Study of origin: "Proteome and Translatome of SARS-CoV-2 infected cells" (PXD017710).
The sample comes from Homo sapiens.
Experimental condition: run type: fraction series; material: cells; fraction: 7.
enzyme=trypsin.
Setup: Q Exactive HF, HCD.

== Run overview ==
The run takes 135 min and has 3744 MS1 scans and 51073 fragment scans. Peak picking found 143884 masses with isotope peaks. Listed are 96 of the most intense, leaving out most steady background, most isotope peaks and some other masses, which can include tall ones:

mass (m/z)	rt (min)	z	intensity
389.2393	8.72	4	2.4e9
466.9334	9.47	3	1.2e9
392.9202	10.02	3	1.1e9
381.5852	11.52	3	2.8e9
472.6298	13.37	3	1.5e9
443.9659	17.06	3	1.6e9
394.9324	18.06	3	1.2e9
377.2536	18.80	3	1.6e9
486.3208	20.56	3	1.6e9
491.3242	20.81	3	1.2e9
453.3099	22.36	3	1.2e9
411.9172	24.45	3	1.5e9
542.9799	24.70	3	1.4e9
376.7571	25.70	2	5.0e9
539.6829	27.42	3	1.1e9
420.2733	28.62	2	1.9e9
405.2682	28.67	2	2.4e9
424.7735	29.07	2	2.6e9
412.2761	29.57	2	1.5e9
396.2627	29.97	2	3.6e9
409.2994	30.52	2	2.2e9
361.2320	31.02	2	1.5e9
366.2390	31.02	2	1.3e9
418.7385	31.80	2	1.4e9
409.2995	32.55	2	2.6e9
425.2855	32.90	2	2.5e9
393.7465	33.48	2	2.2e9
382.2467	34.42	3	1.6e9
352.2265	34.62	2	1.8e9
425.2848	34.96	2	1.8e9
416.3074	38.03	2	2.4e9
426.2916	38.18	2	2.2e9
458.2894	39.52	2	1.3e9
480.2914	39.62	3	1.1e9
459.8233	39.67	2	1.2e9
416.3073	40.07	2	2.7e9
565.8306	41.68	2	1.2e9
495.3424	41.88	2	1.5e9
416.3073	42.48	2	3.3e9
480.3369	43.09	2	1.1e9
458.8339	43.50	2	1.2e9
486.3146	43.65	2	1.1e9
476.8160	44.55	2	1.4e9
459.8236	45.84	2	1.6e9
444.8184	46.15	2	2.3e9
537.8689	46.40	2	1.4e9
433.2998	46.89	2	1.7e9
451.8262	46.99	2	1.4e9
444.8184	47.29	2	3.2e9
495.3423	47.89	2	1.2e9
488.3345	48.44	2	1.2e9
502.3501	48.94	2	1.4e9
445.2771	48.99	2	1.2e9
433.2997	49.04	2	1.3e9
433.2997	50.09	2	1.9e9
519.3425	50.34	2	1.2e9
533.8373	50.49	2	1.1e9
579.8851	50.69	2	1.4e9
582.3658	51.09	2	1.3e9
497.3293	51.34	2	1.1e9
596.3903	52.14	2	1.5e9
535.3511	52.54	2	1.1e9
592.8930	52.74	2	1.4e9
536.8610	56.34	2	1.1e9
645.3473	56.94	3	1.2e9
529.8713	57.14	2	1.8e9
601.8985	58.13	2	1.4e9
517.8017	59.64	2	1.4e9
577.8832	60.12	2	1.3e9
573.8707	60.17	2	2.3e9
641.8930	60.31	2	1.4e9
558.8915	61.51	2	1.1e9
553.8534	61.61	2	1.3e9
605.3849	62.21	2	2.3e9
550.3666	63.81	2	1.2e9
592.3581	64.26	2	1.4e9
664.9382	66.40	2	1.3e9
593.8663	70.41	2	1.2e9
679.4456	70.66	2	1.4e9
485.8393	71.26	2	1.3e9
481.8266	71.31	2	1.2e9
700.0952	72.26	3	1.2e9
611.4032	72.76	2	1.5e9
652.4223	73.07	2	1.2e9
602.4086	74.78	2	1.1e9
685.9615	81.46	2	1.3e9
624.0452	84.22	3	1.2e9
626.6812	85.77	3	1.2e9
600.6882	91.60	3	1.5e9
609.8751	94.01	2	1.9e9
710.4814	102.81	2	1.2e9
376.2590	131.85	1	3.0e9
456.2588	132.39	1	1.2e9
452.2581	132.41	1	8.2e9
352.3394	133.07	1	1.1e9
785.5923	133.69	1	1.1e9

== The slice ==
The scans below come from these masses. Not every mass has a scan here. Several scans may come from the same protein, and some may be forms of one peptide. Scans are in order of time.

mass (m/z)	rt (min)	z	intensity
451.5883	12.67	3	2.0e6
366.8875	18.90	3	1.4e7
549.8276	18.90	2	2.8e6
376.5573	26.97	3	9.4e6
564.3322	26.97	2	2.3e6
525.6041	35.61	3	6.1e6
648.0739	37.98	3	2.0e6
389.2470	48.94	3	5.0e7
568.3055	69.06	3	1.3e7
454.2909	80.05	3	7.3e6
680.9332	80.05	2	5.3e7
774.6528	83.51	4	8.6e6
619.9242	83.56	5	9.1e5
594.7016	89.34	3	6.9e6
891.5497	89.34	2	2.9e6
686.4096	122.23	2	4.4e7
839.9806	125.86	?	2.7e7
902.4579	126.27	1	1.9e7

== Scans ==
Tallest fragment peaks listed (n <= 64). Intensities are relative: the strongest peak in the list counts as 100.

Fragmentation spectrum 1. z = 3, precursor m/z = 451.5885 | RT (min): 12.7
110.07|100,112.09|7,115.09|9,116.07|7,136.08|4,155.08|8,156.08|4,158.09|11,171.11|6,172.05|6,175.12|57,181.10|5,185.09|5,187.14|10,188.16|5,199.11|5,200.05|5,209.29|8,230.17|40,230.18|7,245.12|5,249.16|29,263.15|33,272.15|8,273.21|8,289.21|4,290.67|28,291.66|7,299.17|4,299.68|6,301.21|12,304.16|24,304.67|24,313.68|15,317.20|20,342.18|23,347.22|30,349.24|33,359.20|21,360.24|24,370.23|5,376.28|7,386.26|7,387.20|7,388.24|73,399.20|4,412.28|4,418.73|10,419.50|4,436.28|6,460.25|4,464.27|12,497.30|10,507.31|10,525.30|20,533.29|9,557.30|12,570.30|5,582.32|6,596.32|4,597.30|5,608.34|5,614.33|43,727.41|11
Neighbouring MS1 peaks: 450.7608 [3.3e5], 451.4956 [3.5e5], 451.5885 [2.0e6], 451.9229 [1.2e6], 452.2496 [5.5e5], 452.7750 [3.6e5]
Proposed sequence: (tmt)-SAHTLGPTPSR (99%)
From: Treacle protein (TCOF1, Q13428)
Peak annotations:
y1: 175.12
y3: 359.20
y4: 460.25
y5: 557.30
y6: 614.33
y7: 727.41
b1: 317.20
b2: 388.24
b3: 525.30
b3(2+): 263.15
b4(2+): 313.68
y1-NH3: 158.09
y2-NH3: 245.12
y3-NH3: 342.18
y6-H2O: 596.32
y6-NH3: 597.30
b2-H2O: 370.23
b4-H2O: 608.34
b4-H2O(2+): 304.67
a1: 289.21
a2: 360.24
a3: 497.30
internal GP: 155.08
internal LG: 171.11
internal PT-H2O: 181.10
internal PS: 185.09
internal PT: 199.11
immonium H: 110.07
immonium R-NH3: 112.09
cleaved tag: 230.17

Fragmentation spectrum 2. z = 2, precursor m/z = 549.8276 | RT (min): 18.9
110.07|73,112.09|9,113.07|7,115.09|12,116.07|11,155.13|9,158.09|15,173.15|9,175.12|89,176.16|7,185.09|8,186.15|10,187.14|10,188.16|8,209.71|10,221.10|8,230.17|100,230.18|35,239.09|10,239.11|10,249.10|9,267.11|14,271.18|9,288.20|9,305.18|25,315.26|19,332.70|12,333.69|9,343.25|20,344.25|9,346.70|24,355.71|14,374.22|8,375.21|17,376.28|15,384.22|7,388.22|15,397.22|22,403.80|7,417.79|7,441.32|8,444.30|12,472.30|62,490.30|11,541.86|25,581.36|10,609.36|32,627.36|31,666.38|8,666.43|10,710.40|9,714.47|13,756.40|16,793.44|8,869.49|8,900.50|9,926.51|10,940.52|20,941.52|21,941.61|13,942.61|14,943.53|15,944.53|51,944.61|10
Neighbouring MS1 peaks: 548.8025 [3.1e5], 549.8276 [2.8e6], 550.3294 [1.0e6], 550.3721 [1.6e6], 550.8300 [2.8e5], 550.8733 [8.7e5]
Proposed sequence: (tmt)-LEHTTLR (99%)
From: DNA-directed RNA polymerase II subunit RPB1 (POLR2A, P24928)
Peak annotations:
y1: 175.12
y2: 288.20
y4: 490.30
y5: 627.36
y6: 756.40
b1: 343.25
b2: 472.30
b3: 609.36
b4: 710.40
b4(2+): 355.71
y1-NH3: 158.09
y2-NH3: 271.18
b4-H2O(2+): 346.70
b5-H2O: 793.44
b5-H2O(2+): 397.22
a1: 315.26
a2: 444.30
a3: 581.36
internal HT-H2O: 221.10
internal HT: 239.11
internal EH-H2O: 249.10
internal EH: 267.11
immonium H: 110.07
immonium R-NH3: 112.09
cleaved tag: 230.17

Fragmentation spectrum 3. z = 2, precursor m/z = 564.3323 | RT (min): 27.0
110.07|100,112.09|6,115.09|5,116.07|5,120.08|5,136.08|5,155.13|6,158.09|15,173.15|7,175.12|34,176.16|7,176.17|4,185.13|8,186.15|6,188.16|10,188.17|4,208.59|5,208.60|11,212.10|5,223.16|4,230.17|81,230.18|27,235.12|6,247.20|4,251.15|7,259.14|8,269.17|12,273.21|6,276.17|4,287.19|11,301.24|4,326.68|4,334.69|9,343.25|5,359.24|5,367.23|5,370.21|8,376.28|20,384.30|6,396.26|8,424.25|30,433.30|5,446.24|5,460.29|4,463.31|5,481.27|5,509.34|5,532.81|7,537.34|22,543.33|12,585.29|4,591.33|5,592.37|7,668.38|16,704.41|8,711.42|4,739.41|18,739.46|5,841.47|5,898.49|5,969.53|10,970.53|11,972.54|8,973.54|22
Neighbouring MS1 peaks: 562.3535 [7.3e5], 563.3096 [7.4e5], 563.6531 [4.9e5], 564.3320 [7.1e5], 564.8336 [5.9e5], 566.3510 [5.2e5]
Proposed sequence: (tmt)-GHLMAITR (99%)
From: DNA-directed RNA polymerase II subunit RPB1 (POLR2A, P24928)
Peak annotations:
y1: 175.12
y2: 276.17
y4: 460.29
y5: 591.33
y6: 704.41
y7: 841.47
b1: 287.19
b2: 424.25
b3: 537.34
b4: 668.38
b4(2+): 334.69
b5: 739.41
b5(2+): 370.21
y1-NH3: 158.09
y2-NH3: 259.14
a2: 396.26
a3: 509.34
a5: 711.42
internal AI: 185.13
internal HL-CO: 223.16
internal HL: 251.15
immonium H: 110.07
immonium R-NH3: 112.09
cleaved tag: 230.17

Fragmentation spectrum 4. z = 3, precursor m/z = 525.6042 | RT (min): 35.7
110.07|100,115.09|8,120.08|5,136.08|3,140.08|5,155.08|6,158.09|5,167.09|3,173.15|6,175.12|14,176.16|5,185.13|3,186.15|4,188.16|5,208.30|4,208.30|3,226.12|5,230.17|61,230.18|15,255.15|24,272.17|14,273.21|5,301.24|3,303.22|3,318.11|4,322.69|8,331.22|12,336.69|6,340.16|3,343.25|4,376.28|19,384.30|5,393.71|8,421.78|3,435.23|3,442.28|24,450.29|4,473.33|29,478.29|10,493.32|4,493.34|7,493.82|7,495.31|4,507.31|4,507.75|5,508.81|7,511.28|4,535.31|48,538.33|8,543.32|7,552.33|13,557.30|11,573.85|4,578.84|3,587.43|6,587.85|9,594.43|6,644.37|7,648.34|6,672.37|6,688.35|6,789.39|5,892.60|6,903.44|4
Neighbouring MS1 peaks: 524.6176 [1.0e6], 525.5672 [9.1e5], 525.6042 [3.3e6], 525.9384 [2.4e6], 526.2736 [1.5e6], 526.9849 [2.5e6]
Proposed sequence: (tmt)-TFGHNTMDAVPR (99%)
From: Solute carrier family 12 member 2 (SLC12A2, P55011)
Peak annotations:
y1: 175.12
y2: 272.17
y4: 442.28
y5: 557.30
y6: 688.35
y7: 789.39
y8: 903.44
b1: 331.22
b2: 478.29
b3: 535.31
b4: 672.37
b4(2+): 336.69
b5(2+): 393.71
y1-NH3: 158.09
y2-NH3: 255.15
b6-H2O(2+): 435.23
a1: 303.22
a2: 450.29
a3: 507.31
a4: 644.37
internal MDA: 318.11
immonium H: 110.07
immonium F: 120.08
cleaved tag: 230.17

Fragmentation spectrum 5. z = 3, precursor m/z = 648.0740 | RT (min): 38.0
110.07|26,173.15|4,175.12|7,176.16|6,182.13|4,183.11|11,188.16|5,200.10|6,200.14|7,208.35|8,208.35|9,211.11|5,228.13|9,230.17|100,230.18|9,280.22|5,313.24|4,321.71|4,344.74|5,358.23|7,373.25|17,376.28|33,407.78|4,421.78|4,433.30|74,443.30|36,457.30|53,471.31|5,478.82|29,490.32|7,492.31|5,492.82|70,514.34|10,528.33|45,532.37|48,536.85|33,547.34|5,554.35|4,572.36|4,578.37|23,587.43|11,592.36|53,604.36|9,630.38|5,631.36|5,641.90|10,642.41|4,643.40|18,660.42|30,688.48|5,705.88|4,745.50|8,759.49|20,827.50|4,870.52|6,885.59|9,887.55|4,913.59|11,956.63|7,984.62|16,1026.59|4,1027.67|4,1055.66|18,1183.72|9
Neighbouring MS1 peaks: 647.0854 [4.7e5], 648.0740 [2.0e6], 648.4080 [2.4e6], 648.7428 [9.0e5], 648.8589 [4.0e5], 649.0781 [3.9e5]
Proposed sequence: (tmt)-K(tmt)TGPAAAQVQVGK(tmt) (99%)
From: Treacle protein (TCOF1, Q13428)
Peak annotations:
y1: 376.28
y2: 433.30
y3: 532.37
y4: 660.42
y5: 759.49
y6: 887.55
b1: 587.43
b2: 688.48
b2(2+): 344.74
b3: 745.50
b3(2+): 373.25
b4(2+): 421.78
b5: 913.59
b5(2+): 457.30
b6: 984.62
b6(2+): 492.82
b7: 1055.66
b7(2+): 528.33
b8: 1183.72
b8(2+): 592.36
b9(2+): 641.90
y4-H2O: 642.41
y4-NH3: 643.40
y6-NH3: 870.52
a5: 885.59
a6: 956.63
a7: 1027.67
internal AQ: 200.10
internal QV-CO: 200.14
internal QV: 228.13
cleaved tag: 230.17

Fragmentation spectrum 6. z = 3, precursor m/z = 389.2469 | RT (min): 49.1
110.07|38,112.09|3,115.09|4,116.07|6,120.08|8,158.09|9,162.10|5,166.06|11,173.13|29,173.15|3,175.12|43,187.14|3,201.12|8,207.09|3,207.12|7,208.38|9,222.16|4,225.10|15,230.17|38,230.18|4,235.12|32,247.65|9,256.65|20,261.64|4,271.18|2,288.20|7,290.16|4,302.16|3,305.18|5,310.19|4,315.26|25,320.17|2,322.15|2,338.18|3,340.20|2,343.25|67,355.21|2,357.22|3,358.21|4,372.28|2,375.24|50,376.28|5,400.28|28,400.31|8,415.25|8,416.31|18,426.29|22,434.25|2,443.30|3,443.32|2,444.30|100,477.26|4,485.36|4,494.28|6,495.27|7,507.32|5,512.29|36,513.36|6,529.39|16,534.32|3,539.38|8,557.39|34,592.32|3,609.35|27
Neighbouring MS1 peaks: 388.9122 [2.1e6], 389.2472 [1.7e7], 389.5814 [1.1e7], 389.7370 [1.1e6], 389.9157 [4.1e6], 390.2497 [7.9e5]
Proposed sequence: (tmt)-LTLPHSIR (99%)
From: Ribosomal L1 domain-containing protein 1 (RSL1D1, O76021)
Peak annotations:
y1: 175.12
y2: 288.20
y3: 375.24
y4: 512.29
y4(2+): 256.65
y5: 609.35
y5(2+): 305.18
b1: 343.25
b2: 444.30
b3: 557.39
y1-NH3: 158.09
y2-NH3: 271.18
y3-H2O: 357.22
y3-NH3: 358.21
y4-H2O: 494.28
y4-NH3: 495.27
y4-H2O(2+): 247.65
y5-NH3: 592.32
b2-H2O: 426.29
b3-H2O: 539.38
a1: 315.26
a2: 416.31
a3: 529.39
internal SI-CO: 173.13
internal SI: 201.12
internal HS-H2O: 207.09
internal PH-CO: 207.12
internal HS: 225.10
internal PH: 235.12
internal HSI-H2O: 320.17
internal PHS: 322.15
internal HSI: 338.18
immonium H: 110.07
immonium R-NH3: 112.09
cleaved tag: 230.17

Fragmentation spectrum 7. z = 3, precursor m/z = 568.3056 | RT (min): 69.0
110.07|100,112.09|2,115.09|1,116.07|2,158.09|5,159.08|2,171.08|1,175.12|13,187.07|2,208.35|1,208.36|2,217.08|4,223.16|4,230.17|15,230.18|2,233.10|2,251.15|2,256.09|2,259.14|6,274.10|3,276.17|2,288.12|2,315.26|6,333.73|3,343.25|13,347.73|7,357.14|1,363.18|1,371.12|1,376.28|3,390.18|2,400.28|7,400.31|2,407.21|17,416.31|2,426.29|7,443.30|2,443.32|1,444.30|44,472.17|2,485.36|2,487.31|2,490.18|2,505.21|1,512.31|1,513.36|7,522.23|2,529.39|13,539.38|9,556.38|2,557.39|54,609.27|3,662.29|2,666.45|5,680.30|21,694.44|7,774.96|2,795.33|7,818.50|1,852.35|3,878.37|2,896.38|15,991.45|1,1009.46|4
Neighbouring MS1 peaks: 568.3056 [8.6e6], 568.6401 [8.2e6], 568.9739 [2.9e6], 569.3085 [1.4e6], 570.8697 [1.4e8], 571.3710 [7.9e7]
Proposed sequence: (tmt)-ITLHITDASDMTR (99%)
From: Zinc finger protein ZPR1 (ZPR1, O75312)
Peak annotations:
y1: 175.12
y2: 276.17
y3: 407.21
y4: 522.23
y5: 609.27
y6: 680.30
y7: 795.33
y8: 896.38
y9: 1009.46
b1: 343.25
b2: 444.30
b3: 557.39
b4: 694.44
b4(2+): 347.73
b7(2+): 512.31
y1-NH3: 158.09
y2-NH3: 259.14
y3-NH3: 390.18
y4-NH3: 505.21
y6-H2O: 662.29
y8-H2O: 878.37
y9-H2O: 991.45
b2-H2O: 426.29
b3-H2O: 539.38
a1: 315.26
a2: 416.31
a3: 529.39
a4: 666.45
internal AS: 159.08
internal DA: 187.07
internal TD: 217.08
internal LH-CO: 223.16
internal MT: 233.10
internal LH: 251.15
internal DAS-H2O: 256.09
internal DAS: 274.10
internal TDA: 288.12
immonium H: 110.07
immonium R-NH3: 112.09
cleaved tag: 230.17

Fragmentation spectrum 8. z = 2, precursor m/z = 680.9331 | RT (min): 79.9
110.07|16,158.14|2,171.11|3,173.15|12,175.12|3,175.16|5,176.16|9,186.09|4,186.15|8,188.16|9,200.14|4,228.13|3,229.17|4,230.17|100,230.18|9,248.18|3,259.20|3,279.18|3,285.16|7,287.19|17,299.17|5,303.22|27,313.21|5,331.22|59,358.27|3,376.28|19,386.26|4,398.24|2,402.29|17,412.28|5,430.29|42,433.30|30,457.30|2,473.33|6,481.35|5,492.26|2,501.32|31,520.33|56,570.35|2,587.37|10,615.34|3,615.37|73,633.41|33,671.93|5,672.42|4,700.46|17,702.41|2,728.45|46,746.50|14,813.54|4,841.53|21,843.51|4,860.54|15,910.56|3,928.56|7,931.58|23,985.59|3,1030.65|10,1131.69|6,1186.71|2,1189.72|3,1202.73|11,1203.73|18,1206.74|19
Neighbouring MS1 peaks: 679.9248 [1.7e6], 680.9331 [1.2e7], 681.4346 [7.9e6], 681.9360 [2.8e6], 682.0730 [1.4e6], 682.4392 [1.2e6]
Proposed sequence: (tmt)-TVANLLSGK(tmt) (99%)
From: Treacle protein (TCOF1, Q13428)
Peak annotations:
y1: 376.28
y2: 433.30
y3: 520.33
y4: 633.41
y5: 746.50
y6: 860.54
y7: 931.58
y8: 1030.65
b1: 331.22
b2: 430.29
b3: 501.32
b4: 615.37
b5: 728.45
b6: 841.53
b7: 928.56
b8: 985.59
y1-H2O: 358.27
y6-NH3: 843.51
b2-H2O: 412.28
b7-H2O: 910.56
a1: 303.22
a2: 402.29
a3: 473.33
a4: 587.37
a5: 700.46
a6: 813.54
p-H2O(2+): 671.93
p-NH3(2+): 672.42
internal VA: 171.11
internal AN: 186.09
internal NL-CO: 200.14
internal NL: 228.13
internal VAN: 285.16
internal ANL: 299.17
internal VANL: 398.24
cleaved tag: 230.17

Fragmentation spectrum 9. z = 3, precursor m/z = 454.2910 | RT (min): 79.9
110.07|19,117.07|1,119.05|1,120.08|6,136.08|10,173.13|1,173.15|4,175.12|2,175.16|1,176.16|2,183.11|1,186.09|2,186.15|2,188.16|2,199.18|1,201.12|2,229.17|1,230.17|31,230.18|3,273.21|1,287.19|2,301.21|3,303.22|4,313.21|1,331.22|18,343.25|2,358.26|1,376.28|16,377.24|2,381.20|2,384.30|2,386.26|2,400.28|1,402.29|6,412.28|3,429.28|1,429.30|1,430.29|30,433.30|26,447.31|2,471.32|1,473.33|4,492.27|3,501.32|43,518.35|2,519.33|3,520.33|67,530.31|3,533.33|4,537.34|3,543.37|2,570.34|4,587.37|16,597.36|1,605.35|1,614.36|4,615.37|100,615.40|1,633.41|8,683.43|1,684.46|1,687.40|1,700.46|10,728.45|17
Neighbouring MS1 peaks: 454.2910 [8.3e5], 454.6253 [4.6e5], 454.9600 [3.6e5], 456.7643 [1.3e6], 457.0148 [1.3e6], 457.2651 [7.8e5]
Same neutral mass as scan 8, at another charge and at about the same time. Recurring here: that scan's b2, b3, b4, b5, y1, y2, y3 and y4.
Proposed sequence: (tmt)-TVANLLSGK(tmt) (99%)
From: Treacle protein (TCOF1, Q13428)
Peak annotations:
y1: 376.28
y2: 433.30
y3: 520.33
y4: 633.41
b1: 331.22
b2: 430.29
b3: 501.32
b4: 615.37
b5: 728.45
y1-H2O: 358.26
y4-H2O: 615.40
b2-H2O: 412.28
b4-H2O: 597.36
a1: 303.22
a2: 402.29
a3: 473.33
a4: 587.37
a5: 700.46
internal LS-CO: 173.13
internal LS-H2O: 183.11
internal AN: 186.09
internal LS: 201.12
cleaved tag: 230.17

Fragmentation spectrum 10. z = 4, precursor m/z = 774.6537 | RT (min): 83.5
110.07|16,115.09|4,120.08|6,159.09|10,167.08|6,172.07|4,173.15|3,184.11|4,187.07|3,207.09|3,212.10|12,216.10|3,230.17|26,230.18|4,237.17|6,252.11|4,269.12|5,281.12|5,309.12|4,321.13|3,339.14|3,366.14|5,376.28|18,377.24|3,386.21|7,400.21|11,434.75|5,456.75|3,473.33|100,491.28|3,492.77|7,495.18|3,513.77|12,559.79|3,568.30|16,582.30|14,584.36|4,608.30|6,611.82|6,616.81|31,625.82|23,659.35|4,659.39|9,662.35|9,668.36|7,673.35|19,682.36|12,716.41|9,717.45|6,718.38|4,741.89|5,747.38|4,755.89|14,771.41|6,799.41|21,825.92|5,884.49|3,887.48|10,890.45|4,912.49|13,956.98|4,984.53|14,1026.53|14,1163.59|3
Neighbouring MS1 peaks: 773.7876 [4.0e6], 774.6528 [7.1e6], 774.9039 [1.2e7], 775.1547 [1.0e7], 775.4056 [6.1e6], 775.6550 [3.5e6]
Proposed sequence: (tmt)-FNGGGHINHSIFWTNLSPNGGGEPK(tmt) (99%)
From: Superoxide dismutase [Mn], mitochondrial (SOD2, P04179)
Peak annotations:
y1: 376.28
y2: 473.33
y2(2+): 237.17
y4: 659.39
y5: 716.41
y7: 887.48
y8: 984.53
y8(2+): 492.77
b1: 377.24
b2: 491.28
b5: 662.35
b6: 799.41
b6(2+): 400.21
b7: 912.49
b7(2+): 456.75
b8: 1026.53
b8(2+): 513.77
b9: 1163.59
b9(2+): 582.30
b10(2+): 625.82
b11(2+): 682.36
b12(2+): 755.89
y3-H2O: 584.36
b10-H2O(2+): 616.81
b11-H2O(2+): 673.35
b12-NH3(2+): 747.38
b14-H2O(2+): 890.45
a6: 771.41
a7: 884.49
internal NG: 172.07
internal PN-CO: 184.11
internal GE: 187.07
internal PN: 212.10
internal TN: 216.10
internal NH: 252.11
internal PNG: 269.12
internal NHS-H2O: 321.13
internal NHS: 339.14
immonium H: 110.07
immonium F: 120.08
immonium W: 159.09
cleaved tag: 230.17

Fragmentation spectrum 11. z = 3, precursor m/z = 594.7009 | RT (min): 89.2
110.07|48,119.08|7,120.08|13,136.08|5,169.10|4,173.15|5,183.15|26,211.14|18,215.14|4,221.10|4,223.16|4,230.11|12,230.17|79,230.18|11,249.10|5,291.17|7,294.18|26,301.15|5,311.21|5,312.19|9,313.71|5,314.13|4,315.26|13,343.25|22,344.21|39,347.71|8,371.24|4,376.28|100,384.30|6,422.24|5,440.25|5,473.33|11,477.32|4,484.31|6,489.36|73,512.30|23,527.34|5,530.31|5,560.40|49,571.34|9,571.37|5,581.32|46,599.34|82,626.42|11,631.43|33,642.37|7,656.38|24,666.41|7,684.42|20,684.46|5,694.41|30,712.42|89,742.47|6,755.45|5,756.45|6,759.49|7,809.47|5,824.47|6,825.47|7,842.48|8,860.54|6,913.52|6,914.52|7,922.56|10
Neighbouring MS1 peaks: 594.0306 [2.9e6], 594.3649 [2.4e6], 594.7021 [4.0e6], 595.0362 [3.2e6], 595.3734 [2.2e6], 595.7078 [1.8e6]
Proposed sequence: (tmt)-NPASLPLTQAALK(tmt) (99%)
From: Treacle protein (TCOF1, Q13428)
Peak annotations:
y1: 376.28
y2: 489.36
y3: 560.40
y4: 631.43
y5: 759.49
y6: 860.54
b1: 344.21
b3: 512.30
b4: 599.34
b5: 712.42
b6: 809.47
b7: 922.56
y5-NH3: 742.47
b4-H2O: 581.32
b5-H2O: 694.41
a3: 484.31
a4: 571.34
a5: 684.42
internal PA: 169.10
internal LP-CO: 183.15
internal LP: 211.14
internal LT: 215.14
internal TQ: 230.11
internal PLT-H2O: 294.18
internal TQA: 301.15
internal PLT: 312.19
internal PLTQ: 440.25
cleaved tag: 230.17

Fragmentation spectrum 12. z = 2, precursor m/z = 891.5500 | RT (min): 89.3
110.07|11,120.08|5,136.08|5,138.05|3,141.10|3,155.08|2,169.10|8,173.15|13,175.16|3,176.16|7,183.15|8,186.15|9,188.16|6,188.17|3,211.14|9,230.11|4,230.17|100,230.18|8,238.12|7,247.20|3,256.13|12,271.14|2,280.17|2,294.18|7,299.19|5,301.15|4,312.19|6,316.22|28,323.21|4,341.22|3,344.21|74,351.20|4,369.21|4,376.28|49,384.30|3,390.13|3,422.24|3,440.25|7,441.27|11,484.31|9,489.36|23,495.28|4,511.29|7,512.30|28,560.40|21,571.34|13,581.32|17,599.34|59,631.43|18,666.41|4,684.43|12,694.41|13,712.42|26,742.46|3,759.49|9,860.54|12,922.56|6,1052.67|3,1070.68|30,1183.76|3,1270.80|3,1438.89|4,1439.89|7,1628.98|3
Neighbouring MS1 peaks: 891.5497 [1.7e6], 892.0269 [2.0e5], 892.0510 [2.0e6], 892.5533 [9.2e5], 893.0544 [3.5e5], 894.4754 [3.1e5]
The same neutral mass as scan 11, in a different charge state and at about the same time. Recurring here: that scan's b5, b7, y1, y2, y3, y4, y5 and y6.
Proposed sequence: (tmt)-NPASLPLTQAALK(tmt) (99%)
From: Treacle protein (TCOF1, Q13428)
Peak annotations:
y1: 376.28
y2: 489.36
y3: 560.40
y4: 631.43
y5: 759.49
y6: 860.54
y8: 1070.68
y9: 1183.76
y10: 1270.80
y12: 1438.89
b1: 344.21
b2: 441.27
b3: 512.30
b4: 599.34
b5: 712.42
b7: 922.56
y5-NH3: 742.46
y8-H2O: 1052.67
b3-NH3: 495.28
b4-H2O: 581.32
b5-H2O: 694.41
a1: 316.22
a3: 484.31
a4: 571.34
a5: 684.43
internal PA-CO: 141.10
internal PA: 169.10
internal LP-CO: 183.15
internal LP: 211.14
internal TQ: 230.11
internal PAS-H2O: 238.12
internal PAS: 256.13
internal QAA: 271.14
internal PLT-H2O: 294.18
internal TQA: 301.15
internal PLT: 312.19
internal PASL: 369.21
internal PLTQ: 440.25
internal PLTQA: 511.29
cleaved tag: 230.17
y12 isotope: 1439.89

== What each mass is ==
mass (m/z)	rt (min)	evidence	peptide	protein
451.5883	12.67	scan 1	(tmt)-SAHTLGPTPSR	TCOF1
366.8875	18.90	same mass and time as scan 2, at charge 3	(tmt)-LEHTTLR	POLR2A
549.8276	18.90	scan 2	(tmt)-LEHTTLR	POLR2A
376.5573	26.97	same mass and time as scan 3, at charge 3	(tmt)-GHLMAITR	POLR2A
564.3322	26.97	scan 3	(tmt)-GHLMAITR	POLR2A
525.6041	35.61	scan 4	(tmt)-TFGHNTMDAVPR	SLC12A2
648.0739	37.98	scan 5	(tmt)-K(tmt)TGPAAAQVQVGK(tmt)	TCOF1
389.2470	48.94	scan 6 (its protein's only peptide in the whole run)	(tmt)-LTLPHSIR	RSL1D1 (rests on one peptide)
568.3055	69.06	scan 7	(tmt)-ITLHITDASDMTR	ZPR1
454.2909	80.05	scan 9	(tmt)-TVANLLSGK(tmt)	TCOF1
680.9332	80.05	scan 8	(tmt)-TVANLLSGK(tmt)	TCOF1
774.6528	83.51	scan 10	(tmt)-FNGGGHINHSIFWTNLSPNGGGEPK(tmt)	SOD2
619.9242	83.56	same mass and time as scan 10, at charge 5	(tmt)-FNGGGHINHSIFWTNLSPNGGGEPK(tmt)	SOD2
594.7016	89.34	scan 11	(tmt)-NPASLPLTQAALK(tmt)	TCOF1
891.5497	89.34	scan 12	(tmt)-NPASLPLTQAALK(tmt)	TCOF1
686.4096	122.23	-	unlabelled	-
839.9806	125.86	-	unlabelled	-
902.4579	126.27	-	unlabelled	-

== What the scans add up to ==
- Scans 1, 5, 8, 9, 11 and 12: 4 peptides of Treacle protein (TCOF1, Q13428). These scans cover residues 147-155, 458-470, 1066-1078 and 1168-1178 of its 1488 residues.
- Scans 2 and 3: 2 peptides of DNA-directed RNA polymerase II subunit RPB1 (POLR2A, P24928). These scans cover residues 1161-1167 and 1409-1416 of its 1970 residues.